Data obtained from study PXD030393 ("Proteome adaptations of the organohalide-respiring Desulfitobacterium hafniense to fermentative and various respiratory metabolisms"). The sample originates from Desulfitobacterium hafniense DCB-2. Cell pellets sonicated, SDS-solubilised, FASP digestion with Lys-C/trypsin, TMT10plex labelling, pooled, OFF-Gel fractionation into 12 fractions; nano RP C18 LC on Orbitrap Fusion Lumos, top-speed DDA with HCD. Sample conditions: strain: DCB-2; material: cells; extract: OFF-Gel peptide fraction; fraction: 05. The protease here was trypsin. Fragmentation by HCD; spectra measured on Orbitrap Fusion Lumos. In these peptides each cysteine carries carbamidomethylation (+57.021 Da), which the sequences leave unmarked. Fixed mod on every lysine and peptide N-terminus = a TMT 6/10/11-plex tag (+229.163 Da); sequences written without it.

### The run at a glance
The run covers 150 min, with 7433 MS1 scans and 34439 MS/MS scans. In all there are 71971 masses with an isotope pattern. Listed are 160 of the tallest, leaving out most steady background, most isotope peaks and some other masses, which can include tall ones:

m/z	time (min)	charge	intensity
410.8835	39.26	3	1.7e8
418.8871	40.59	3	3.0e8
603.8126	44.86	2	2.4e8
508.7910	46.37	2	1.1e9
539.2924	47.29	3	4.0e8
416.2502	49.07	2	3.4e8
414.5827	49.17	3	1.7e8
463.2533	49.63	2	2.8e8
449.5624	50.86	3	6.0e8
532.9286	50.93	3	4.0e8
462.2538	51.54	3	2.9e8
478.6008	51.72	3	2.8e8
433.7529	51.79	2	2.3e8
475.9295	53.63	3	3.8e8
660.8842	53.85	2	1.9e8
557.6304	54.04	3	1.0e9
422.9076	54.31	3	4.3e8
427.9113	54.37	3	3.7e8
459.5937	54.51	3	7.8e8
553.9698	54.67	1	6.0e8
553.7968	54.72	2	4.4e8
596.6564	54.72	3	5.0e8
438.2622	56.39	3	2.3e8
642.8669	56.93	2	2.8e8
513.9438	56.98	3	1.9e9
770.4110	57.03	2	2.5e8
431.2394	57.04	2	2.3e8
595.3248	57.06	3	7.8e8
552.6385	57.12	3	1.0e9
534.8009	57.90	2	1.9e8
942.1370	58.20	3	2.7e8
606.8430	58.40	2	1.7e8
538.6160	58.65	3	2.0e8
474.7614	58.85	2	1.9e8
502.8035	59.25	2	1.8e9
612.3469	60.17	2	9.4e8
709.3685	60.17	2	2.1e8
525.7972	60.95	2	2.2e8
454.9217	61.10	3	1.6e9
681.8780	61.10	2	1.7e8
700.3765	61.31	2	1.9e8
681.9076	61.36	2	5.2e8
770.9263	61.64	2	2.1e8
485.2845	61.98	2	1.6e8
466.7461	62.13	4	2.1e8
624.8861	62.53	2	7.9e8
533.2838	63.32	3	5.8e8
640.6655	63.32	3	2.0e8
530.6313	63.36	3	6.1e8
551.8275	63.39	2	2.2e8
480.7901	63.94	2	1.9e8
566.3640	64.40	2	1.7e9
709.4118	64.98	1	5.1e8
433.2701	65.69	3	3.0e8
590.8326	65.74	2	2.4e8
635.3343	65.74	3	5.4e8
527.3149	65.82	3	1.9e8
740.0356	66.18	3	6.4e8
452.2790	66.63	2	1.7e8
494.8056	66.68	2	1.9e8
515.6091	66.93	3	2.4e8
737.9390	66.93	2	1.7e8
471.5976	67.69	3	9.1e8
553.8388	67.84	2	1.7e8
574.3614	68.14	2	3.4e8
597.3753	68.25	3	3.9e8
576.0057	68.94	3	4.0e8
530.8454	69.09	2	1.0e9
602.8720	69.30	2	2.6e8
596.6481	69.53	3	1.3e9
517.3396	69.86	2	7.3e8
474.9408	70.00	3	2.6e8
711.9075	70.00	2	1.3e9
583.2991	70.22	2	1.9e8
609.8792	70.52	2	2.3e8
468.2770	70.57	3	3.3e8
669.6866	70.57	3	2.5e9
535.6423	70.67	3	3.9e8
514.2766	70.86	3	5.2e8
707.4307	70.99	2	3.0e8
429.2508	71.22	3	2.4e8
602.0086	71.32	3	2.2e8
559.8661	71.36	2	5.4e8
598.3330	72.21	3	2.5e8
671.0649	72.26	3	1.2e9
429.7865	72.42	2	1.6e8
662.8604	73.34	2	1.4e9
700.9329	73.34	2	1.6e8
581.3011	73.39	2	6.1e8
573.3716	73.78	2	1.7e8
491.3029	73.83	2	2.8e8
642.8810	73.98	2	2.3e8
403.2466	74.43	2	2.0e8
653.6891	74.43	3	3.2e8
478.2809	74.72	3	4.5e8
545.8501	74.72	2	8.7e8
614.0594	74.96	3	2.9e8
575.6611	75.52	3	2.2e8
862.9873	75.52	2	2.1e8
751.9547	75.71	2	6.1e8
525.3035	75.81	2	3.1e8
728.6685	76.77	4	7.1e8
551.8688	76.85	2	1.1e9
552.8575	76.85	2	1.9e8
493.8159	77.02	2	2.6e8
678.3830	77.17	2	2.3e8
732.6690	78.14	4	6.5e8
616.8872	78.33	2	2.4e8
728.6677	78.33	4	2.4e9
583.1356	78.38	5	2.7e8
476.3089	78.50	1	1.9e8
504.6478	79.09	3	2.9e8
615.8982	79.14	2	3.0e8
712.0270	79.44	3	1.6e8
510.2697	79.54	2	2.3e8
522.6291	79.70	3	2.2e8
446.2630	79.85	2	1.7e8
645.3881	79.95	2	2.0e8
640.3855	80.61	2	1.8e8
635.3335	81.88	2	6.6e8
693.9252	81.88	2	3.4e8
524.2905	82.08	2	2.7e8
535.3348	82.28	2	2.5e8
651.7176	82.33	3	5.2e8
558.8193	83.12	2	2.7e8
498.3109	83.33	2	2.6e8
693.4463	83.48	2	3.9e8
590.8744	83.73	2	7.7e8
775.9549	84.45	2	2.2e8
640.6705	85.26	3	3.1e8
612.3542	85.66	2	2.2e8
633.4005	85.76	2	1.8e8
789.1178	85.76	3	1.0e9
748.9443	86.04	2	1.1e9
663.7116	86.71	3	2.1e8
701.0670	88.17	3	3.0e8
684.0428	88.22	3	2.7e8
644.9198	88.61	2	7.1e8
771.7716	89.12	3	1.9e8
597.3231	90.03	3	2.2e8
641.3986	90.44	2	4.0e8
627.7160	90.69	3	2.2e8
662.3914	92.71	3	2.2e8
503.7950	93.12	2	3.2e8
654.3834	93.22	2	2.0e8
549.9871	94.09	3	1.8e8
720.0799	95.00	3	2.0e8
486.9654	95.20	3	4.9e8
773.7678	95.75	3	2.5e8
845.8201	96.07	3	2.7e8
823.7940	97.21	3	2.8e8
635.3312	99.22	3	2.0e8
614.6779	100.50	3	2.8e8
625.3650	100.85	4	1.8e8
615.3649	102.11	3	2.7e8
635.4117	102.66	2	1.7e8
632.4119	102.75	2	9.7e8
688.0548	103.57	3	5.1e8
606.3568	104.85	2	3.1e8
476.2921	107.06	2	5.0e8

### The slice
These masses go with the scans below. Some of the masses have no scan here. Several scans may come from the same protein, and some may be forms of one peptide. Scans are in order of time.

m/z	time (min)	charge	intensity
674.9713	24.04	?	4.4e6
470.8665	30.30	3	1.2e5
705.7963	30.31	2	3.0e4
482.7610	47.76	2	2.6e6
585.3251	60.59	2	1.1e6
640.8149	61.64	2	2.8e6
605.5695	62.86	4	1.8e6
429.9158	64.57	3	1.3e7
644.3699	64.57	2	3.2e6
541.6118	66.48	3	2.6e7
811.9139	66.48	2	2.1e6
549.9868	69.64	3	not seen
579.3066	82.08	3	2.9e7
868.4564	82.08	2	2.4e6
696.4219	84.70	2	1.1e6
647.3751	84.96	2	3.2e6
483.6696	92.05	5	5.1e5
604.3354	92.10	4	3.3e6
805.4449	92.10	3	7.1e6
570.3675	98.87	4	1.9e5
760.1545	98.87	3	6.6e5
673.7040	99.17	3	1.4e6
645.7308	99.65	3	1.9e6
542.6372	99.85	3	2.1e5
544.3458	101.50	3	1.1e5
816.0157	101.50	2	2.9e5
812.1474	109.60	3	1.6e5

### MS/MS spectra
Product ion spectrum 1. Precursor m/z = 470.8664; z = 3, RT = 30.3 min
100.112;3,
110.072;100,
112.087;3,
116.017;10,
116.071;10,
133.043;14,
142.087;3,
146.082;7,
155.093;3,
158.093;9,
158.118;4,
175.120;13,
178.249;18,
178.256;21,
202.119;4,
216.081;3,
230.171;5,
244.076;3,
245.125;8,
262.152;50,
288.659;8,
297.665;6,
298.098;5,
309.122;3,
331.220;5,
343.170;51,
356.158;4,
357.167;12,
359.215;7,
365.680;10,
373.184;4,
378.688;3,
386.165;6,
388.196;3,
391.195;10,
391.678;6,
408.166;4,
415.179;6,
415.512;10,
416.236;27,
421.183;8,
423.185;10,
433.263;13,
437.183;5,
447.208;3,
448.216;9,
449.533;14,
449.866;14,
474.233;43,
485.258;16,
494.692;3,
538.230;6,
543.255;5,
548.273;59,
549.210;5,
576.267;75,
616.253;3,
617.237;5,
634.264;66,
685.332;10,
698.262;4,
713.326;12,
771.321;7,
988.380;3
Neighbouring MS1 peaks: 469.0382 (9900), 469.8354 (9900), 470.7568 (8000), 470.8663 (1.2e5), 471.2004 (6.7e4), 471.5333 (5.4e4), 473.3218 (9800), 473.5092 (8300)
Assignment: EGCHCM[Oxidation]ESR
How sure: very high
Source protein: DUF1848 domain-containing protein (Dhaf_2328, B8FTC5)
Explained peaks: 110.072 immonium H, 576.267 b3, 634.264 y5-CH4SO, 548.273 a3, 262.152 y2, 474.233 y4-CH4SO, 416.236 b2, 133.043 immonium C(cam), 449.866 p-CH4SO+++ M+1, 449.533 p-CH4SO+++, 175.120 y1, 713.326 b4, 357.167 b4++, 391.195 y3, 685.332 a4, 158.093 y1-NH3, 245.125 y2-NH3, 359.215 b1, 771.321 y6-CH4SO, 538.230 y4, 298.098 int(CH), 230.171 intact tag, 437.183 b5++, 331.220 a1, 373.184 y3-H2O, 698.262 y5, 988.380 y8-CH4SO, 112.087 immonium R-NH3

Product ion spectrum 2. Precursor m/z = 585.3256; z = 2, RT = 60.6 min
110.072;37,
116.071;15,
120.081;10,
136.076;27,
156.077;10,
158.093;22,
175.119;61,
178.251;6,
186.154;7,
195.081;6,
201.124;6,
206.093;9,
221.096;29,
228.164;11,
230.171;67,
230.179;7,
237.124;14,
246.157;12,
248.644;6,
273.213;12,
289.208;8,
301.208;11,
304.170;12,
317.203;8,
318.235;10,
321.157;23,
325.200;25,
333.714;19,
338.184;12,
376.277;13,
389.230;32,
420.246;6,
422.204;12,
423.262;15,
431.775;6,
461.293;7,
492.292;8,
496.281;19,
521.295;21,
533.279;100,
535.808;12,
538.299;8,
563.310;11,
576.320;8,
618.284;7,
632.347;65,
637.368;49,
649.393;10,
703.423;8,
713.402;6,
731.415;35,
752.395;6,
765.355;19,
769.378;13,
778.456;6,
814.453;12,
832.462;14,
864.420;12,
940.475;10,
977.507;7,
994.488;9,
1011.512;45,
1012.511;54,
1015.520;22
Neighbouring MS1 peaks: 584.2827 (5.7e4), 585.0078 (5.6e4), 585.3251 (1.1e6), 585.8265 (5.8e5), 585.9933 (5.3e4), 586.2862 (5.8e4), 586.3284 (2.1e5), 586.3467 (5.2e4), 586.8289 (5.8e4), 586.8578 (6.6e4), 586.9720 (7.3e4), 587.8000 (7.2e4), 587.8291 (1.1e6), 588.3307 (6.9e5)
Assignment: STDVVTYR
How sure: very high
Source protein: Mini-ribonuclease 3 (mrnC, Q250Q5)
Explained peaks: 533.279 b3, 230.171 intact tag, 632.347 b4, 175.119 y1, 637.368 y5, 731.415 b5, 136.076 immonium Y, 321.157 y2-NH3, 158.093 y1-NH3, 832.462 b6, 814.453 b6-H2O, 422.204 y3-NH3, 338.184 y2, 289.208 a1, 317.203 b1, 576.320 p-H2O++, 538.299 y4, 703.423 a5, 713.402 b5-H2O, 201.124 int(VT), 752.395 y6

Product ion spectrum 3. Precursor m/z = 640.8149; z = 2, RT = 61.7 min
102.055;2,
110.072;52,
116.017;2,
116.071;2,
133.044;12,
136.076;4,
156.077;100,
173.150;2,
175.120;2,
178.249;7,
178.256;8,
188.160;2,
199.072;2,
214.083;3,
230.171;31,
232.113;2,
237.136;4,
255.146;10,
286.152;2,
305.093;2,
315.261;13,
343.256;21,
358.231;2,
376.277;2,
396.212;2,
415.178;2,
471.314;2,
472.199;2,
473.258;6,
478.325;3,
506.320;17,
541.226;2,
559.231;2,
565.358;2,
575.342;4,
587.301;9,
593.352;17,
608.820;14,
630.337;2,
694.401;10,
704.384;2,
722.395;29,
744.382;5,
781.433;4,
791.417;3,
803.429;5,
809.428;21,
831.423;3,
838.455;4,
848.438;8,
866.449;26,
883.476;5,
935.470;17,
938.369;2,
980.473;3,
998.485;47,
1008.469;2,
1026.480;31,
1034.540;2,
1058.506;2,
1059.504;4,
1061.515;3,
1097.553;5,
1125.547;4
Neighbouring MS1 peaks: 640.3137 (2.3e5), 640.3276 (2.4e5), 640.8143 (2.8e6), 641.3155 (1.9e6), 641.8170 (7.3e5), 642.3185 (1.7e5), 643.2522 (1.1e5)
Assignment: IYSESGCVH
How sure: very high
Source protein: Diguanylate cyclase and metal dependent phosphohydrolase (Dhaf_2264, B8FST4)
Explained peaks: 156.077 y1, 110.072 immonium H, 998.485 a7, 230.171 intact tag, 1026.480 b7, 722.395 b4, 866.449 b6, 343.256 b1, 809.428 b5, 506.320 b2, 593.352 b3, 315.261 a1, 133.044 immonium C(cam), 255.146 y2, 694.401 a4, 848.438 b6-H2O, 1097.553 a8, 237.136 y2-H2O, 575.342 b3-H2O, 781.433 a5, 838.455 a6, 1125.547 b8, 136.076 immonium Y, 478.325 a2, 791.417 b5-H2O, 559.231 y5, 704.384 b4-H2O, 415.178 y3, 305.093 int(SGC), 472.199 y4, 565.358 a3, 938.369 y8, 102.055 immonium E, 1008.469 b7-H2O, 541.226 y5-H2O

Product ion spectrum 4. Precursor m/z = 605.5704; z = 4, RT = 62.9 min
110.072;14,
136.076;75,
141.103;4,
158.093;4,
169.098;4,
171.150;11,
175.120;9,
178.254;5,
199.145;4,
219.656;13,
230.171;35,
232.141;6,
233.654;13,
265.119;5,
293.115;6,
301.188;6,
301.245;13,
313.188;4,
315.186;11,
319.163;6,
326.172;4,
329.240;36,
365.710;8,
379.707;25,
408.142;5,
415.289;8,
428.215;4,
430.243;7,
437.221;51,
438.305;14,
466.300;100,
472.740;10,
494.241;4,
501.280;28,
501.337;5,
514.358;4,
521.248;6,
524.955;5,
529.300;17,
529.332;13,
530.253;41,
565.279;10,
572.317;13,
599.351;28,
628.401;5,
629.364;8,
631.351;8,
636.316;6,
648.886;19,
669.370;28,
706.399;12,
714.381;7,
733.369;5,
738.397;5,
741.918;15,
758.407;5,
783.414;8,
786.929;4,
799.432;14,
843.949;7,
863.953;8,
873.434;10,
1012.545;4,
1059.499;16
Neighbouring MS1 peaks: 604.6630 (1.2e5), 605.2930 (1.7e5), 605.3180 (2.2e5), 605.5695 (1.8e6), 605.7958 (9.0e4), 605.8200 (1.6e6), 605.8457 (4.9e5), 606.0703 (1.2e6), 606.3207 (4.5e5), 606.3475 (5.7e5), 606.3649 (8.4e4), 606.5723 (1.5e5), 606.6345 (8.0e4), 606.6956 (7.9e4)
Assignment: VHYEDADVGKNPAAATM[Oxidation]R
How sure: very high
Source protein: Ribonuclease H (Dhaf_2944, B8FYP4)
Explained peaks: 466.300 b2, 136.076 immonium Y, 437.221 b5++, 530.253 b7++, 329.240 b1, 230.171 intact tag, 501.280 y5-CH4SO, 669.370 y7-CH4SO, 599.351 y10-CH4SO++, 379.707 b4++, 1059.499 b7, 438.305 a2, 110.072 immonium H, 301.245 a1, 529.332 int(GKN), 233.654 b2++, 572.317 y6-CH4SO, 706.399 y12-CH4SO++, 315.186 b3++, 873.434 b5, 472.740 b6++, 565.279 y5, 175.120 y1, 783.414 y8-CH4SO, 629.364 b3, 415.289 int(GK), 631.351 y10++, 430.243 y4-CH4SO, 843.949 b11++, 521.248 b7-H2O++, 636.316 y6, 293.115 int(YE), 758.407 b4, 733.369 y7, 265.119 int(YE-CO), 628.401 int(VGKN), 738.397 y12++, 408.142 int(YED), 524.955 b10+++, 494.241 y4, 428.215 b5-H2O++, 158.093 y1-NH3, 514.358 int(VGK), 169.098 int(PA), 786.929 b10++, 141.103 int(PA-CO)

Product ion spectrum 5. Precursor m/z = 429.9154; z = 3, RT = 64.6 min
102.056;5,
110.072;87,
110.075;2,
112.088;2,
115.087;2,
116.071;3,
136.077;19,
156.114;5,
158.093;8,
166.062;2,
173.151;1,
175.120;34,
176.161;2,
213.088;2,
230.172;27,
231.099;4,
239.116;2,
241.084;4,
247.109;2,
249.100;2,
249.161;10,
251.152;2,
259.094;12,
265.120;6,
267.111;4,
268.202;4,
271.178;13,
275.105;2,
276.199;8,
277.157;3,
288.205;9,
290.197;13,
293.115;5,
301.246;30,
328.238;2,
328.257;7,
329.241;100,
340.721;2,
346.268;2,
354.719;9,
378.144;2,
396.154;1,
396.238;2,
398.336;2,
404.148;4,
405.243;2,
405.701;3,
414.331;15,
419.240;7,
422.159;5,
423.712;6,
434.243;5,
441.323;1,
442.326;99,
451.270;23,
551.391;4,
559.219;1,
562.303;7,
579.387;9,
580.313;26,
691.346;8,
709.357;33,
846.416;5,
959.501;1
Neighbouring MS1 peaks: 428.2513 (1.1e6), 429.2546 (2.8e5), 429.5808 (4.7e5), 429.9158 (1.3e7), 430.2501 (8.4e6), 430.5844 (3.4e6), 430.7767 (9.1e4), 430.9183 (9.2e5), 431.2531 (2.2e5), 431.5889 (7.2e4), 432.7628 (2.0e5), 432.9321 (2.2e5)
Assignment: VIHEEYIR
How sure: very high
Source protein: DUF881 domain-containing protein (Dhaf_0147, B8FZD2)
Explained peaks: 329.241 b1, 442.326 b2, 110.072 immonium H, 175.120 y1, 709.357 y5, 301.246 a1, 230.172 intact tag, 580.313 y4, 451.270 y3, 136.077 immonium Y, 414.331 a2, 290.197 b3++, 271.178 y2-NH3, 259.094 int(EE), 249.161 int(YI-CO), 579.387 b3, 288.205 y2, 354.719 b4++, 691.346 y5-H2O, 158.093 y1-NH3, 562.303 y4-H2O, 419.240 b5++, 423.712 y6++, 265.120 int(EY-CO), 102.056 immonium E, 434.243 y3-NH3, 293.115 int(EY), 846.416 y6, 422.159 int(EEY), 551.391 a3, 231.099 int(EE-CO), 241.084 int(EE-H2O), 267.111 int(HE), 404.148 int(EEY-H2O), 277.157 int(YI), 239.116 int(HE-CO), 378.144 int(HEE-H2O), 251.152 int(IH), 249.100 int(HE-H2O), 275.105 int(EY-H2O), 112.088 immonium R-NH3, 559.219 int(HEEY), 959.501 y7, 396.154 int(HEE)

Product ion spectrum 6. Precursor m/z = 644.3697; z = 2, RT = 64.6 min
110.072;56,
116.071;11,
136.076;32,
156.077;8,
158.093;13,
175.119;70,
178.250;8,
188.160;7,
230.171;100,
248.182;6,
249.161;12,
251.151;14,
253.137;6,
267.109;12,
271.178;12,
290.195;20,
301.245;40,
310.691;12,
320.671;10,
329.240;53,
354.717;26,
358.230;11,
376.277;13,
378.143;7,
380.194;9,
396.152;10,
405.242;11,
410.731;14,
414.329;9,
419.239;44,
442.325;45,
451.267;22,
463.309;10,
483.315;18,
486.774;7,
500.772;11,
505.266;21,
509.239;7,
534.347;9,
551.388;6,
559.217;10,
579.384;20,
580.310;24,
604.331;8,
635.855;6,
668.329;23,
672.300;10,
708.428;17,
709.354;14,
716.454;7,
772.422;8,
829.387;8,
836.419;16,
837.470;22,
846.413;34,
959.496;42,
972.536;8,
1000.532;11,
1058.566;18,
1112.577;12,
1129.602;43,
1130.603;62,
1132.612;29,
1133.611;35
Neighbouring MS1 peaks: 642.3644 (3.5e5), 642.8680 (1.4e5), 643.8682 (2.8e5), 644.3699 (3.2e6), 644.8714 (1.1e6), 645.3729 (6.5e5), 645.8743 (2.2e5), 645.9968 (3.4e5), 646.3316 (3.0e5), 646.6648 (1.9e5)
Same neutral mass as scan 5, at another charge and at about the same time. The peaks in common include scan 5's b4++, b5++, y1, y3, y4, y5, y6 and y7.
Assignment: VIHEEYIR
How sure: very high
Source protein: DUF881 domain-containing protein (Dhaf_0147, B8FZD2)
Explained peaks: 230.171 intact tag, 175.119 y1, 110.072 immonium H, 329.240 b1, 442.325 b2, 419.239 b5++, 959.496 y7, 301.245 a1, 846.413 y6, 136.076 immonium Y, 354.717 b4++, 580.310 y4, 837.470 b5, 451.267 y3, 579.384 b3, 708.428 b4, 251.151 int(IH), 709.354 y5, 158.093 y1-NH3, 271.178 y2-NH3, 267.109 int(HE), 1000.532 b6, 500.772 b6++, 396.152 int(HEE), 559.217 int(HEEY), 414.329 a2, 380.194 int(IHE), 972.536 a6, 829.387 y6-NH3, 509.239 int(IHEE), 378.143 int(HEE-H2O), 635.855 p-NH3++, 551.388 a3

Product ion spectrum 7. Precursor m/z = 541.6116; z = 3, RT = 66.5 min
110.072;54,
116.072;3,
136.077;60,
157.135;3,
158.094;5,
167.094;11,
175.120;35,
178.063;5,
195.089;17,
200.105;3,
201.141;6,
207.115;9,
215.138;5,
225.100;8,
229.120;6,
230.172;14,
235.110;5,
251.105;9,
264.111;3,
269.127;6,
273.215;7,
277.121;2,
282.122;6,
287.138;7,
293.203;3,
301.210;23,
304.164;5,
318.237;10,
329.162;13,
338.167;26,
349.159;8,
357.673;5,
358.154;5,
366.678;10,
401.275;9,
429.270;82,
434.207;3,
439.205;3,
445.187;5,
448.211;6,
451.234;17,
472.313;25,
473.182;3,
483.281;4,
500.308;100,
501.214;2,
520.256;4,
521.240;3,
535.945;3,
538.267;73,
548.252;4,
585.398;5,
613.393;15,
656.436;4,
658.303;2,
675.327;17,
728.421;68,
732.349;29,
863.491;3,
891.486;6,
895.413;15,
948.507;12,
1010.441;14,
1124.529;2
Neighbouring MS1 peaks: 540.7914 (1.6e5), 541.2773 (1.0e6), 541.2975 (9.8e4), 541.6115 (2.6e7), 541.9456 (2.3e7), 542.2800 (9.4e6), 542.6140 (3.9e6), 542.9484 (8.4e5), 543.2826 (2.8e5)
Assignment: AQAIDYGHSFER
How sure: very high
Source protein: Endoribonuclease YbeY (ybeY, B8FUL3)
Explained peaks: 500.308 b3, 429.270 b2, 538.267 y4, 728.421 b5, 136.077 immonium Y, 110.072 immonium H, 175.120 y1, 732.349 y6, 338.167 y5++, 472.313 a3, 301.210 b1, 675.327 y5, 195.089 int(GH), 451.234 y3, 895.413 y7, 613.393 b4, 1010.441 y8, 230.172 intact tag, 329.162 y5-H2O++, 948.507 b7, 167.094 int(GH-CO), 366.678 y6++, 207.115 int(SF-CO), 401.275 a2, 225.100 int(HS), 287.138 y2-NH3, 273.215 a1, 282.122 int(GHS), 891.486 b6, 448.211 y7++, 229.120 int(ID), 304.164 y2, 357.673 y6-H2O++, 358.154 int(YGH), 235.110 int(SF), 585.398 a4, 158.094 y1-NH3, 445.187 int(YGHS), 483.281 b3-NH3, 520.256 y4-H2O, 264.111 int(GHS-H2O), 434.207 y3-NH3, 521.240 y4-NH3, 863.491 a6, 200.105 int(QA), 473.182 int(DYGH), 439.205 y7-H2O++, 277.121 int(FE), 658.303 y5-NH3, 501.214 int(HSFE)

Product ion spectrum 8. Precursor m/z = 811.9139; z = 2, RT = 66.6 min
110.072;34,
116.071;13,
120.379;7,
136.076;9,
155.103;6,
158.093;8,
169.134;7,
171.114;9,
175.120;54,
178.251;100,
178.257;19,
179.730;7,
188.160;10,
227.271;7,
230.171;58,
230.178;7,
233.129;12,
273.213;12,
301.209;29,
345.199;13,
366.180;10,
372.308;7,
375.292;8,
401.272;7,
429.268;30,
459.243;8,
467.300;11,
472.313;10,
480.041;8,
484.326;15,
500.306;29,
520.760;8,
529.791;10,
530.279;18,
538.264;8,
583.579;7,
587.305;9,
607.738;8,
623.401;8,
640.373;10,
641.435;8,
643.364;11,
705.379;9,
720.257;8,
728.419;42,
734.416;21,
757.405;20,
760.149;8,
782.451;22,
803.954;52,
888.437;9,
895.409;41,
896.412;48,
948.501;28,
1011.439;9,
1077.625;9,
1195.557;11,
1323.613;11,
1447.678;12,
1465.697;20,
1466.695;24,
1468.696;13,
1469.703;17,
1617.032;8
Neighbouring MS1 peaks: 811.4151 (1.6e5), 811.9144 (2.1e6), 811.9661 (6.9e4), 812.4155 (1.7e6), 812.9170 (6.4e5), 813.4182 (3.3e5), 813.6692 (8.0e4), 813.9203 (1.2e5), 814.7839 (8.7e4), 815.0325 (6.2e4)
Same neutral mass as scan 7, in a different charge state and at about the same time. Recurring here: that scan's b1, b2, b3, b5, b7, y1, y4 and y7.
Assignment: AQAIDYGHSFER
How sure: very high
Source protein: Endoribonuclease YbeY (ybeY, B8FUL3)
Explained peaks: 230.171 intact tag, 175.120 y1, 728.419 b5, 895.409 y7, 110.072 immonium H, 429.268 b2, 301.209 b1, 500.306 b3, 948.501 b7, 273.213 a1, 472.313 a3, 136.076 immonium Y, 158.093 y1-NH3, 538.264 y4, 401.272 a2
Probable co-eluting peptide: DNALNPERPVLR [z=2] - 459.243 b2, 484.326 y4, 530.279 b3, 643.364 b4, 757.405 b5

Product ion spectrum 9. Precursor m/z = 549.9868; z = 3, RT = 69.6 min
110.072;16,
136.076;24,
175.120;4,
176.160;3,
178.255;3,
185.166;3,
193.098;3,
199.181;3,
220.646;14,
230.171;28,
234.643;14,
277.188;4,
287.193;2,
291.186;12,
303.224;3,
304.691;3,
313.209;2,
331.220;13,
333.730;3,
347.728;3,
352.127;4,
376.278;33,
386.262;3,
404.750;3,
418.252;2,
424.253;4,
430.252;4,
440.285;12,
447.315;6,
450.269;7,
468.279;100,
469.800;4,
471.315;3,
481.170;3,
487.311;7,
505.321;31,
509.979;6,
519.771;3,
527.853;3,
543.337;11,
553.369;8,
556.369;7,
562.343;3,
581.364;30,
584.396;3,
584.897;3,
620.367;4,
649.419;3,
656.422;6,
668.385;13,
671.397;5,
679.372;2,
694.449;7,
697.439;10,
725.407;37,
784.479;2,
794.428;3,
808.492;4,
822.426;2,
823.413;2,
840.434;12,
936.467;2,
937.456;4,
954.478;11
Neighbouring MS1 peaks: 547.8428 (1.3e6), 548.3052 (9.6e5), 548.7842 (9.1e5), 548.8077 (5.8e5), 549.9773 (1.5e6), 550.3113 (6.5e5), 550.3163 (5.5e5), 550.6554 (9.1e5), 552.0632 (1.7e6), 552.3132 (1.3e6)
Assignment: THLLNN[Deamidated]GYEK
How sure: moderate
Competing matches: THLLNNGYEK at M+1 (very low)
A deamidated peptide is hard to tell from a heavier isotope of the unmodified one.
Source protein: Mini-ribonuclease 3 (mrnC, Q250Q5)
Explained peaks, assuming the first: 468.279 b2, 725.407 y4, 376.278 y1, 505.321 y2, 581.364 b3, 230.171 intact tag, 136.076 immonium Y, 110.072 immonium H, 234.643 b2++, 668.385 y3, 331.220 b1, 840.434 y5, 291.186 b3++, 440.285 a2, 954.478 y6, 553.369 a3, 487.311 y2-H2O, 450.269 b2-H2O, 694.449 b4, 937.456 y6-NH3, 808.492 b5, 404.750 b5++, 347.728 b4++, 303.224 a1, 822.426 y5-H2O, 823.413 y5-NH3, 936.467 y6-H2O

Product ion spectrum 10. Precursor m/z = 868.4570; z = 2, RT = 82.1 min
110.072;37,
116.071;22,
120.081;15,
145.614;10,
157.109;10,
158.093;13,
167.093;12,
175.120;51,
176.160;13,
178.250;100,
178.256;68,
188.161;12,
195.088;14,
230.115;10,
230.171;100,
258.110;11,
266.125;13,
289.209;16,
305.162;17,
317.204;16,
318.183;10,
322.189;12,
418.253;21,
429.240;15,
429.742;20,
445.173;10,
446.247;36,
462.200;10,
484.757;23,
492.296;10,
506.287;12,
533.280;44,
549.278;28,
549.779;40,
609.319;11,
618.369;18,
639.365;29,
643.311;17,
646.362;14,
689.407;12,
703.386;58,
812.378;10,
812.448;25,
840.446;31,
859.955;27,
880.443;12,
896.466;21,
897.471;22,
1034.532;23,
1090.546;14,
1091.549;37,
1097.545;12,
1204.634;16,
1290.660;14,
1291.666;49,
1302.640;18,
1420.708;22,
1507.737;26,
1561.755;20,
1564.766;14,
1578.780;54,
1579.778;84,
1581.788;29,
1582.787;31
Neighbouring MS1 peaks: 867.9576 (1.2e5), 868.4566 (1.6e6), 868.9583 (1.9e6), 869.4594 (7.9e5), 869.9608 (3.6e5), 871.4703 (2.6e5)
Assignment: SESLGHQEFGIFR
How sure: very high
Source protein: Altronate dehydratase (Dhaf_3275, B8G2E3)
Explained peaks: 230.171 intact tag, 703.386 b5, 175.120 y1, 533.280 b3, 110.072 immonium H, 446.247 b2, 840.446 b6, 639.365 y5, 549.278 b8++, 812.448 a6, 484.757 b7++, 897.471 y7 M+1, 418.253 a2, 896.466 y7, 618.369 a4, 305.162 y2-NH3, 317.204 b1, 289.209 a1, 120.081 immonium F, 1290.660 y11, 646.362 b4, 1090.546 y9, 158.093 y1-NH3, 1097.545 b8, 322.189 y2, 157.109 y1-H2O, 318.183 int(FGI), 492.296 y4, 462.200 int(QEFG)

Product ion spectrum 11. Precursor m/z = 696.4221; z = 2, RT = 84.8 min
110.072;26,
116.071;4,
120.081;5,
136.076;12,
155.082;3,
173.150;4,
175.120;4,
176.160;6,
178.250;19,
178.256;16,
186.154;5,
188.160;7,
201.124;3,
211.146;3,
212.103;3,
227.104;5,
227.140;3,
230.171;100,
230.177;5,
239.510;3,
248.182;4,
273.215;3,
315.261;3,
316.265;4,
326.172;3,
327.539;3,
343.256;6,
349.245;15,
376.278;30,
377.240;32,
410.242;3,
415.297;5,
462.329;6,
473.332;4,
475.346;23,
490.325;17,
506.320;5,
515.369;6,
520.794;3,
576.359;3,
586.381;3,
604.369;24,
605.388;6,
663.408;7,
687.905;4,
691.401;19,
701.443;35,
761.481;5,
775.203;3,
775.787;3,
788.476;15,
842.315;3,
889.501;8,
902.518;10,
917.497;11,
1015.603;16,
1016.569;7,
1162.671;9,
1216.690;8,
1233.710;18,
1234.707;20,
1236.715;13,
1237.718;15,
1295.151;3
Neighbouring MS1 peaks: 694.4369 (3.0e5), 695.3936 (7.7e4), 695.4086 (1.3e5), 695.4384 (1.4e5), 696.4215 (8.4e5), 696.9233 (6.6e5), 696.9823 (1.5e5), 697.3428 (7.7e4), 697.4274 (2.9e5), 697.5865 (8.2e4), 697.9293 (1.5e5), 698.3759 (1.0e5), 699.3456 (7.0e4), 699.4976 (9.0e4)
Assignment: FLNSPEVK
How sure: very high
Source protein: Uncharacterized protein (Dhaf_3172, B8G1E2)
Explained peaks: 230.171 intact tag, 701.443 y4, 377.240 b1, 376.278 y1, 604.369 b3, 475.346 y2, 691.401 b4, 490.325 b2, 1015.603 y7, 788.476 y5, 349.245 a1, 917.497 b6, 902.518 y6, 889.501 a6, 663.408 a4, 1016.569 b7, 462.329 a2, 120.081 immonium F, 227.104 int(PE), 687.905 p-NH3++, 326.172 int(PEV), 586.381 y3-H2O

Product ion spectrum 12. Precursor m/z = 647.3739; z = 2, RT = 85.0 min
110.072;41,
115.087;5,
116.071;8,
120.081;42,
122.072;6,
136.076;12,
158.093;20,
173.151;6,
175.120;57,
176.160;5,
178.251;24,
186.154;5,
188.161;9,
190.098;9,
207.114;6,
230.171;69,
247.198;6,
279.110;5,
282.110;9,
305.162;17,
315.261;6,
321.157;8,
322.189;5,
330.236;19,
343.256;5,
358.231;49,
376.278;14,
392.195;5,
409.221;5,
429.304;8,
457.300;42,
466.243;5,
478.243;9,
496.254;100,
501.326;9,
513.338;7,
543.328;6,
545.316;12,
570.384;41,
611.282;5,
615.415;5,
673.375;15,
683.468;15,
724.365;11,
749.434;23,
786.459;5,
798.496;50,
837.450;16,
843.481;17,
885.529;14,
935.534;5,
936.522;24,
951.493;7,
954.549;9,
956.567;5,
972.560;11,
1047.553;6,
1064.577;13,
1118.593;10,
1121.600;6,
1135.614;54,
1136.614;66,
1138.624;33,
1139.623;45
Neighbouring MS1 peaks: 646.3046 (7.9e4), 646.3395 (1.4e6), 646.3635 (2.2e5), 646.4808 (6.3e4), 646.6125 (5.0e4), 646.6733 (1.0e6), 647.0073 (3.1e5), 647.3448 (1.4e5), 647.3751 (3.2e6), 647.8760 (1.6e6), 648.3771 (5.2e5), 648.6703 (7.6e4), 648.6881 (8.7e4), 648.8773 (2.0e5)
Assignment: LSDAGIGIYR
How sure: very high
Source protein: Beta-lactamase domain protein (Dhaf_1135, B8FZX1)
Explained peaks: 230.171 intact tag, 175.120 y1, 749.434 y7, 158.093 y1-NH3, 843.481 b7, 673.375 b5, 136.076 immonium Y, 545.316 b3, 321.157 y2-NH3, 951.493 y9, 315.261 a1, 786.459 b6, 343.256 b1, 956.567 b8

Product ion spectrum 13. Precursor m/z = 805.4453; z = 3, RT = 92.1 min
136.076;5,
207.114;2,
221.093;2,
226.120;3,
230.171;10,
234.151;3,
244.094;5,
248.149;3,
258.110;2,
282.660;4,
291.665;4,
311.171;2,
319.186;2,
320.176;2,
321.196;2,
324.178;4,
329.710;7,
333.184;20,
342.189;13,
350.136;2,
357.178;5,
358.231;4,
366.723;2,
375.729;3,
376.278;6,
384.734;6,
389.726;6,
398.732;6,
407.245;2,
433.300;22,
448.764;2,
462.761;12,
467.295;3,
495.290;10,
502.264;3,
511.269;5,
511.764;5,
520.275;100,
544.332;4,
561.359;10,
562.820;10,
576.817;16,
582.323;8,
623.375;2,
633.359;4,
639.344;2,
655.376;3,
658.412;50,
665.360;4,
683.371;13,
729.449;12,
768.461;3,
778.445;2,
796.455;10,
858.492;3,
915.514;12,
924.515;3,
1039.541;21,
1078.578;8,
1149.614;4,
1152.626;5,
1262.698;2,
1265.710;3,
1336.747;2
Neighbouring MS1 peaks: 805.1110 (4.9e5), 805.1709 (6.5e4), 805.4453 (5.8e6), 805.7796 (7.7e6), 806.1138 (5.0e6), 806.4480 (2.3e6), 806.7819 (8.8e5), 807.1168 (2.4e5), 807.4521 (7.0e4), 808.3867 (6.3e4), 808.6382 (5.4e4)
Assignment: AGHSTIQDILAYGEAPQGK
How sure: very high
Source protein: Altronate dehydratase (Dhaf_3275, B8G2E3)
Explained peaks: 520.275 b8++, 658.412 y4, 433.300 y2, 1039.541 b8, 333.184 b5-H2O++, 576.817 b9++, 683.371 b5, 342.189 b5++, 462.761 b7++, 915.514 y7, 729.449 y5, 796.455 b6, 230.171 intact tag, 561.359 y3, 495.290 b3, 1078.578 y8, 582.323 b4, 329.710 y4++, 376.278 y1, 389.726 b6-H2O++, 398.732 b6++, 511.269 b8-H2O++, 511.764 b8-NH3++, 244.094 int(QD), 357.178 int(IQD), 1152.626 b9, 136.076 immonium Y, 633.359 b10++, 544.332 y3-NH3, 1149.614 y9, 665.360 b5-H2O, 282.660 b4-H2O++, 291.665 b4++, 358.231 b2, 467.295 a3, 924.515 b7, 248.149 b3++, 1265.710 b10, 858.492 y6, 768.461 a6, 655.376 a5, 226.120 int(PQ), 258.110 int(GEA), 321.196 y4-NH3++, 221.093 int(YG), 350.136 int(YGE), 1336.747 b11, 778.445 b6-H2O, 1262.698 y10

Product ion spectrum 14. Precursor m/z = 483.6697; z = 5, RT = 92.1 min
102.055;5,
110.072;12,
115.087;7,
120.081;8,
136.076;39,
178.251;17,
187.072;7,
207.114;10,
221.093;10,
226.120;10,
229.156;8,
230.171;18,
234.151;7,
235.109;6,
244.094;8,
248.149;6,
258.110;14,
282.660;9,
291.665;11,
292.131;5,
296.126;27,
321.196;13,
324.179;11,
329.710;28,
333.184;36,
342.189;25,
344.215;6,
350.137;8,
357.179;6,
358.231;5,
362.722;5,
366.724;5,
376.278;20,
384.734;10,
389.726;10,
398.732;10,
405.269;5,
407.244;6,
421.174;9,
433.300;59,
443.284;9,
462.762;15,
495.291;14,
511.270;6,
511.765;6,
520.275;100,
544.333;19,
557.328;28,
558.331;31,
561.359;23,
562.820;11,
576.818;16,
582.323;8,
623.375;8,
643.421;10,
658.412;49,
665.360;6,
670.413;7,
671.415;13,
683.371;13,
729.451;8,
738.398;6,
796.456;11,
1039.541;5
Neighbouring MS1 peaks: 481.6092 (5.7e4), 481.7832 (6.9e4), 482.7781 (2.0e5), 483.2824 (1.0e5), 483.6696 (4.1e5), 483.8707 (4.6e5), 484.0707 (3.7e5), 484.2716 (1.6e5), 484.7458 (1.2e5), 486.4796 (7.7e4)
Same neutral mass as scan 13, in a different charge state and at about the same time. Shared peaks include scan 13's b8++, b9++, y1, y2, y3, y4, y4++ and y5.
Assignment: AGHSTIQDILAYGEAPQGK
How sure: very high
Source protein: Altronate dehydratase (Dhaf_3275, B8G2E3)
Explained peaks: 520.275 b8++, 433.300 y2, 658.412 y4, 136.076 immonium Y, 333.184 b5-H2O++, 329.710 y4++, 342.189 b5++, 561.359 y3, 376.278 y1, 544.333 y3-NH3, 230.171 intact tag, 576.818 b9++, 462.762 b7++, 495.291 b3, 258.110 int(GEA), 321.196 y4-NH3++, 683.371 b5, 110.072 immonium H, 796.456 b6, 291.665 b4++, 398.732 b6++, 207.114 int(AY-CO), 389.726 b6-H2O++, 221.093 int(YG), 226.120 int(PQ), 282.660 b4-H2O++, 421.174 int(AYGE), 244.094 int(QD), 729.451 y5, 350.137 int(YGE), 582.323 b4, 187.072 int(GE), 248.149 b3++, 235.109 int(AY), 511.765 b8-NH3++, 357.179 int(IQD), 511.270 b8-H2O++, 665.360 b5-H2O, 102.055 immonium E, 1039.541 b8, 358.231 b2, 292.131 int(AYG)

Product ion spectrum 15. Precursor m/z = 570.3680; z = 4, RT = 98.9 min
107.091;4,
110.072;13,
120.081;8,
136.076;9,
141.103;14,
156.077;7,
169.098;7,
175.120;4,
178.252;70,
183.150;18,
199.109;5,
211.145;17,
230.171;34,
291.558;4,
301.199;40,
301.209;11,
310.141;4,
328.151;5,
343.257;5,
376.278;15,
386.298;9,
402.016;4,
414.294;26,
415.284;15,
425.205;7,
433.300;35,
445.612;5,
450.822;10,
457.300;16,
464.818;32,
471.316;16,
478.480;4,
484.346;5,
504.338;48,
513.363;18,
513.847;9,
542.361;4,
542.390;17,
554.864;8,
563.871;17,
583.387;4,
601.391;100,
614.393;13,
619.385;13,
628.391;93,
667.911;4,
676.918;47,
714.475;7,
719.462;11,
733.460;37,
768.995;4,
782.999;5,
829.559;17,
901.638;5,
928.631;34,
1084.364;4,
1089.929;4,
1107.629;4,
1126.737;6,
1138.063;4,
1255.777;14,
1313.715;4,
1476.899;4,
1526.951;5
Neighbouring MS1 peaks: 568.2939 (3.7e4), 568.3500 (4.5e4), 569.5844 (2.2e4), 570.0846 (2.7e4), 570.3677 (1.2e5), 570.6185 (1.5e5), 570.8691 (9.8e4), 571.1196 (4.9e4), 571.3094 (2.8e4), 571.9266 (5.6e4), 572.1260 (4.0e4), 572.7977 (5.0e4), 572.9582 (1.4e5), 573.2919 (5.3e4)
Assignment: KLEVPTEPLVIPAGK
How sure: very high
Source protein: DUF881 domain-containing protein (Dhaf_0147, B8FZD2)
Explained peaks: 601.391 y4, 628.391 b7++, 504.338 y3, 676.918 b8++, 301.199 y4++, 733.460 b9++, 433.300 y2, 928.631 b4, 230.171 intact tag, 464.818 b4++, 183.150 int(PL-CO), 829.559 b3, 563.871 b6++, 211.145 int(PL), 376.278 y1, 415.284 b3++, 141.103 int(PA-CO), 1255.777 b7, 619.385 b7-H2O++, 554.864 b6-H2O++, 169.098 int(PA), 714.475 y5, 425.205 int(PTEP), 1126.737 b6, 328.151 int(PTE), 782.999 b10++, 199.109 int(PT), 667.911 b8-H2O++, 310.141 int(PTE-H2O)

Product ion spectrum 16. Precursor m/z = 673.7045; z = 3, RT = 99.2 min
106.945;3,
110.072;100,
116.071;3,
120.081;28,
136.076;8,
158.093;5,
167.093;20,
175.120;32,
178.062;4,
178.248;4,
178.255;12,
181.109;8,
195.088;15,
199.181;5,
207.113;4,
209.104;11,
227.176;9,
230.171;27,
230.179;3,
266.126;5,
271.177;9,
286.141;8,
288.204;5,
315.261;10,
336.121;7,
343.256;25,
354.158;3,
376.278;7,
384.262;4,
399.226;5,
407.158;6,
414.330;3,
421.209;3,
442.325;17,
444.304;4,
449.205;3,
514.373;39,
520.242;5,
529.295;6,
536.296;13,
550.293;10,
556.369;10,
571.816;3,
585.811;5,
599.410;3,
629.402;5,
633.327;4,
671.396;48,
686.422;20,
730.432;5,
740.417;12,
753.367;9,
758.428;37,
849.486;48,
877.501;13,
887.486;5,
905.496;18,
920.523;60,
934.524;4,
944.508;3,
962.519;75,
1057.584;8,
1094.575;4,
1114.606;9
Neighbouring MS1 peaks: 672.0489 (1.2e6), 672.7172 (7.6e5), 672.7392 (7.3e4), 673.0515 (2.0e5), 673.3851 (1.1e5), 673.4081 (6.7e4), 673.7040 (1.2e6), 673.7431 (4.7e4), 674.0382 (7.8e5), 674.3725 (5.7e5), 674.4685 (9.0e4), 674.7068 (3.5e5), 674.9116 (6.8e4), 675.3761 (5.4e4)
Assignment: LVNDSFGHAYGDLLIR
How sure: very high
Source protein: Diguanylate cyclase and metal dependent phosphohydrolase (Dhaf_2264, B8FST4)
Explained peaks: 110.072 immonium H, 962.519 b7, 920.523 y8, 849.486 y7, 671.396 b4, 514.373 y4, 758.428 b5, 175.120 y1, 120.081 immonium F, 230.171 intact tag, 343.256 b1, 167.093 int(GH-CO), 686.422 y6, 905.496 b6, 442.325 b2, 195.088 int(GH), 877.501 a6, 740.417 b5-H2O, 209.104 int(HA), 315.261 a1, 550.293 b8++, 556.369 b3, 271.177 y2-NH3, 1114.606 y10, 227.176 int(LL), 753.367 b12++, 136.076 immonium Y, 1057.584 y9, 286.141 int(GDL), 181.109 int(HA-CO), 336.121 int(YGD), 407.158 int(DSFG), 529.295 y9++, 585.811 b9++, 288.204 y2, 199.181 int(LL-CO), 629.402 y5, 158.093 y1-NH3, 887.486 b6-H2O, 266.126 int(GHA), 399.226 int(GDLL), 730.432 a5, 384.262 y3-NH3, 934.524 a7, 449.205 int(YGDL), 414.330 a2, 944.508 b7-H2O

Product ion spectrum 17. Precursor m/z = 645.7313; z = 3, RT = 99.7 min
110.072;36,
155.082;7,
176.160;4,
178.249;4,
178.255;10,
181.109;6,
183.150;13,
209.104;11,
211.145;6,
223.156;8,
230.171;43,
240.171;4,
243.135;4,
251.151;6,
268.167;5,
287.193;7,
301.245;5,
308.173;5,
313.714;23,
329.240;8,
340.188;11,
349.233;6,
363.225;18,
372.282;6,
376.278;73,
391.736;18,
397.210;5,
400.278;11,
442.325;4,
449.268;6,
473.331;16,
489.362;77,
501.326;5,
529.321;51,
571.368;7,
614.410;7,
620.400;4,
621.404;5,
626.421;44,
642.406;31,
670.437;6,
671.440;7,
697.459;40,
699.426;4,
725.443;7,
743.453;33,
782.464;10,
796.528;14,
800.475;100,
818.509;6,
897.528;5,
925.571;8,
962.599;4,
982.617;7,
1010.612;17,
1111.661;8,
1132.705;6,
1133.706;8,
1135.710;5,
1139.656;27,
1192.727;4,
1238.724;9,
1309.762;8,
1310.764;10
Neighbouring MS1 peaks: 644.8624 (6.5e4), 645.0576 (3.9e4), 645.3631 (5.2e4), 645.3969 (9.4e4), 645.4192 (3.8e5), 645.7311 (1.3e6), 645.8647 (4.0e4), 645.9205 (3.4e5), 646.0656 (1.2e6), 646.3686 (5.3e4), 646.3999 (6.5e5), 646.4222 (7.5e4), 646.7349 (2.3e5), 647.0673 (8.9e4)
Assignment: GIEITGPLEVAHLK
How sure: very high
Source protein: 4-hydroxy-tetrahydrodipicolinate reductase (dapB, B8FQZ3)
Explained peaks: 800.475 b6, 489.362 y2, 376.278 y1, 529.321 b3, 626.421 y3, 230.171 intact tag, 697.459 y4, 110.072 immonium H, 743.453 b5, 642.406 b4, 1139.656 b9, 313.714 y3++, 1010.612 b8, 796.528 y5, 183.150 int(PL-CO), 209.104 int(AH), 340.188 int(PLE), 400.278 b2, 782.464 b6-H2O, 1310.764 b11 M+1, 1238.724 b10, 1309.762 b11, 925.571 y6, 1111.661 a9, 223.156 int(HL-CO), 614.410 a4, 982.617 a8, 155.082 int(GP), 287.193 b1, 725.443 b5-H2O, 372.282 a2, 349.233 y4++, 251.151 int(HL), 181.109 int(AH-CO), 211.145 int(PL), 397.210 int(GPLE), 501.326 a3, 268.167 int(GPL), 308.173 int(VAH), 1135.710 y8, 897.528 b7, 243.135 int(IE), 1192.727 y9

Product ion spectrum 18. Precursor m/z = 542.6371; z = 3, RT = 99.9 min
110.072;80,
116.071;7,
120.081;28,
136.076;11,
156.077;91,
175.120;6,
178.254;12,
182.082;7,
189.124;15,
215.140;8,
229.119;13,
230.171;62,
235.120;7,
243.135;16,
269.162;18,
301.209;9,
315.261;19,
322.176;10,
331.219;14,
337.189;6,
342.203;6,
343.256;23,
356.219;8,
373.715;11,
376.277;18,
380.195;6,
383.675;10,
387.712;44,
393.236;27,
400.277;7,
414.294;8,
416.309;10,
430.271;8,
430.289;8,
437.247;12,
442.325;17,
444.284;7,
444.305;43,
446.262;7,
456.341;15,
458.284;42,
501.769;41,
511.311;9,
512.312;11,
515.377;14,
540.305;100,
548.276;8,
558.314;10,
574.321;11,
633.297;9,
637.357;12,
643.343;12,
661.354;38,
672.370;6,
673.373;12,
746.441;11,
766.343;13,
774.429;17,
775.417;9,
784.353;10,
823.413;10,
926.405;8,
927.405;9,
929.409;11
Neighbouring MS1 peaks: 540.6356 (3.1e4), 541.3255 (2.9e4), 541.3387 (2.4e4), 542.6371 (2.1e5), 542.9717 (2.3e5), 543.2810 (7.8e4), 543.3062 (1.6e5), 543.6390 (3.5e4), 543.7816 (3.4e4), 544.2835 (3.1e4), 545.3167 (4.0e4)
Assignment: YFPHVEIIELH
How sure: very high
Source protein: 4-hydroxy-tetrahydrodipicolinate reductase (dapB, B8FQZ3)
Explained peaks: 540.305 b2, 156.077 y1, 110.072 immonium H, 230.171 intact tag, 387.712 b4++, 501.769 b6++, 120.081 immonium F, 393.236 b1, 269.162 y2, 243.135 int(EI), 229.119 int(VE), 437.247 b5++, 637.357 b3, 136.076 immonium Y, 512.312 a2, 558.314 b7++, 215.140 int(EI-CO), 356.219 int(EII), 235.120 int(PH), 380.195 y3-H2O, 342.203 int(VEI)

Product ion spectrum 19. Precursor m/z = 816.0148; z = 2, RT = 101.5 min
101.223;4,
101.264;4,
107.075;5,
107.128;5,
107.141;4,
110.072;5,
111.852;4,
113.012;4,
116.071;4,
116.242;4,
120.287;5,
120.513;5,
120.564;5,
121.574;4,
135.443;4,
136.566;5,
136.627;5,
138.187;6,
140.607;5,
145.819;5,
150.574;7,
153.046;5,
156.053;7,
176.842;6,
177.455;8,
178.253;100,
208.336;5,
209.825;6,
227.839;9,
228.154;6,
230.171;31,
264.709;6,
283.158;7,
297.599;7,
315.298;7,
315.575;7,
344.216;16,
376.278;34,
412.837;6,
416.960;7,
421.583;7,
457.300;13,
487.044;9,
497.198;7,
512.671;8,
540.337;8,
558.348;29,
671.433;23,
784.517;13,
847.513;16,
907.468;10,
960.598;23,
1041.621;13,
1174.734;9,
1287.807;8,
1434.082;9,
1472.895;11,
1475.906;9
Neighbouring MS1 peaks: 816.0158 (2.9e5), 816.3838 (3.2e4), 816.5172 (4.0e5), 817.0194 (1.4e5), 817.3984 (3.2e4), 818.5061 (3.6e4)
Assignment: NLTIIQETLK
How sure: very high
Source protein: DNA polymerase III subunit alpha (Dhaf_2410, B8FTK4)
Explained peaks: 376.278 y1, 230.171 intact tag, 558.348 b3, 671.433 b4, 960.598 y6, 344.216 b1, 847.513 y5, 457.300 b2, 1041.621 b7, 784.517 b5, 1174.734 y8, 540.337 b3-H2O, 1287.807 y9

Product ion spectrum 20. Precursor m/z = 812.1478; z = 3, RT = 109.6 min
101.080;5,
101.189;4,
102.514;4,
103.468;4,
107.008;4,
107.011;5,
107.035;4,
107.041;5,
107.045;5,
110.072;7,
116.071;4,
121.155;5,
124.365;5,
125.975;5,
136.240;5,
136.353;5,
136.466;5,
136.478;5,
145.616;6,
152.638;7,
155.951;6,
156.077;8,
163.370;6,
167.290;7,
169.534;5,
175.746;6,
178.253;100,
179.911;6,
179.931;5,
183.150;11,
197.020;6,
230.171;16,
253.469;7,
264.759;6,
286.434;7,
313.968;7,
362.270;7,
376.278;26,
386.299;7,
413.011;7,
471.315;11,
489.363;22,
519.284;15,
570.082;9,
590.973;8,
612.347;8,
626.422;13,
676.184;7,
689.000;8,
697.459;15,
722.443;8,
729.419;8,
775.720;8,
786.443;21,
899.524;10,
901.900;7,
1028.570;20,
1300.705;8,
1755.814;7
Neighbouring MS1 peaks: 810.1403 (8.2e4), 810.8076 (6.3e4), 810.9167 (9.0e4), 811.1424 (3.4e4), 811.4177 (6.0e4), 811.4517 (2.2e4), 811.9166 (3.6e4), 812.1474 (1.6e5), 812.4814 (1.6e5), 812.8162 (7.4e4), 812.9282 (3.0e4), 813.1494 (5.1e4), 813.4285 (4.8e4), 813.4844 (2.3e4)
Against scan 17, the neutral mass is about 499.25 Da heavier. Shared peaks include scan 17's y1, y2, y3 and y4. Moved by the same mass: scan 17's b1 to 786.443 (b6 here), b2 to 899.524 (b7 here), b3 to 1028.570 (b8 here).
Assignment: AM[Oxidation]APLGIEITGPLEVAHLK
How sure: very high
Source protein: 4-hydroxy-tetrahydrodipicolinate reductase (dapB, B8FQZ3)
Explained peaks: 376.278 y1, 489.363 y2, 786.443 b6, 1028.570 b8, 230.171 intact tag, 519.284 b3, 697.459 y4, 626.422 y3, 899.524 b7, 722.443 b6-CH4SO, 729.419 b5, 110.072 immonium H

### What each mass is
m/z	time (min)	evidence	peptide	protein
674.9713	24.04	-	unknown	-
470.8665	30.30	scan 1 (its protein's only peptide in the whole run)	EGCHCM[Oxidation]ESR	DUF1848 domain-containing protein (B8FTC5) (rests on one peptide)
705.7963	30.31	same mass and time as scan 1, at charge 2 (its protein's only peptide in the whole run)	EGCHCM[Oxidation]ESR	DUF1848 domain-containing protein (B8FTC5) (rests on one peptide)
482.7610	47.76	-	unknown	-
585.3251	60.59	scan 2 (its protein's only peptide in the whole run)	STDVVTYR	mrnC (rests on one peptide)
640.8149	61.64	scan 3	IYSESGCVH	Diguanylate cyclase and metal dependent phosphohydrolase (B8FST4)
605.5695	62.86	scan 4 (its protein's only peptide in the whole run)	VHYEDADVGKNPAAATM[Oxidation]R	Ribonuclease H (B8FYP4) (rests on one peptide)
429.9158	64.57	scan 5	VIHEEYIR	DUF881 domain-containing protein (B8FZD2)
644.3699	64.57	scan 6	VIHEEYIR	DUF881 domain-containing protein (B8FZD2)
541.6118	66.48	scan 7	AQAIDYGHSFER	ybeY
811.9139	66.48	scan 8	AQAIDYGHSFER	ybeY
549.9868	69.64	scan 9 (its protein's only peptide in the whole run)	THLLNN[Deamidated]GYEK (uncertain)	mrnC (rests on one peptide)
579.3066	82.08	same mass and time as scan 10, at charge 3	SESLGHQEFGIFR	Altronate dehydratase (B8G2E3)
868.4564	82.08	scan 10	SESLGHQEFGIFR	Altronate dehydratase (B8G2E3)
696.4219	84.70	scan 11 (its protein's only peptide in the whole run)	FLNSPEVK	Uncharacterized protein (B8G1E2) (rests on one peptide)
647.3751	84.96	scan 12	LSDAGIGIYR	Beta-lactamase domain protein (B8FZX1)
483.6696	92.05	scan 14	AGHSTIQDILAYGEAPQGK	Altronate dehydratase (B8G2E3)
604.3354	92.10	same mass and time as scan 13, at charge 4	AGHSTIQDILAYGEAPQGK	Altronate dehydratase (B8G2E3)
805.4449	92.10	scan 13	AGHSTIQDILAYGEAPQGK	Altronate dehydratase (B8G2E3)
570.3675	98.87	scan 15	KLEVPTEPLVIPAGK	DUF881 domain-containing protein (B8FZD2)
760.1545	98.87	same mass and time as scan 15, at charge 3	KLEVPTEPLVIPAGK	DUF881 domain-containing protein (B8FZD2)
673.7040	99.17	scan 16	LVNDSFGHAYGDLLIR	Diguanylate cyclase and metal dependent phosphohydrolase (B8FST4)
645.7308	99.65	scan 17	GIEITGPLEVAHLK	dapB
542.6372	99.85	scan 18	YFPHVEIIELH	dapB
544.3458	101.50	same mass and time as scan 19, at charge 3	NLTIIQETLK	DNA polymerase III subunit alpha (B8FTK4)
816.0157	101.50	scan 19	NLTIIQETLK	DNA polymerase III subunit alpha (B8FTK4)
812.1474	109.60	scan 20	AM[Oxidation]APLGIEITGPLEVAHLK	dapB

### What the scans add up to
- Scans 2 and 9: 2 peptides of Mini-ribonuclease 3 (mrnC, Q250Q5). These scans cover residues 27-36 and 85-92 of its 157 residues.
- Scans 3 and 16: 2 peptides of Diguanylate cyclase and metal dependent phosphohydrolase (Dhaf_2264, B8FST4). These scans cover residues 416-431 and 711-719 of its 719 residues.
- Scans 5, 6 and 15: 2 peptides of DUF881 domain-containing protein (Dhaf_0147, B8FZD2). These scans cover residues 121-128 and 208-222 of its 236 residues.
- Scans 10, 13 and 14: 2 peptides of Altronate dehydratase (Dhaf_3275, B8G2E3). These scans cover residues 254-272 and 368-380 of its 385 residues.
- Scans 17, 18 and 20: 3 peptides of 4-hydroxy-tetrahydrodipicolinate reductase (dapB, B8FQZ3). These scans cover residues 49-67 and 146-156 of its 267 residues.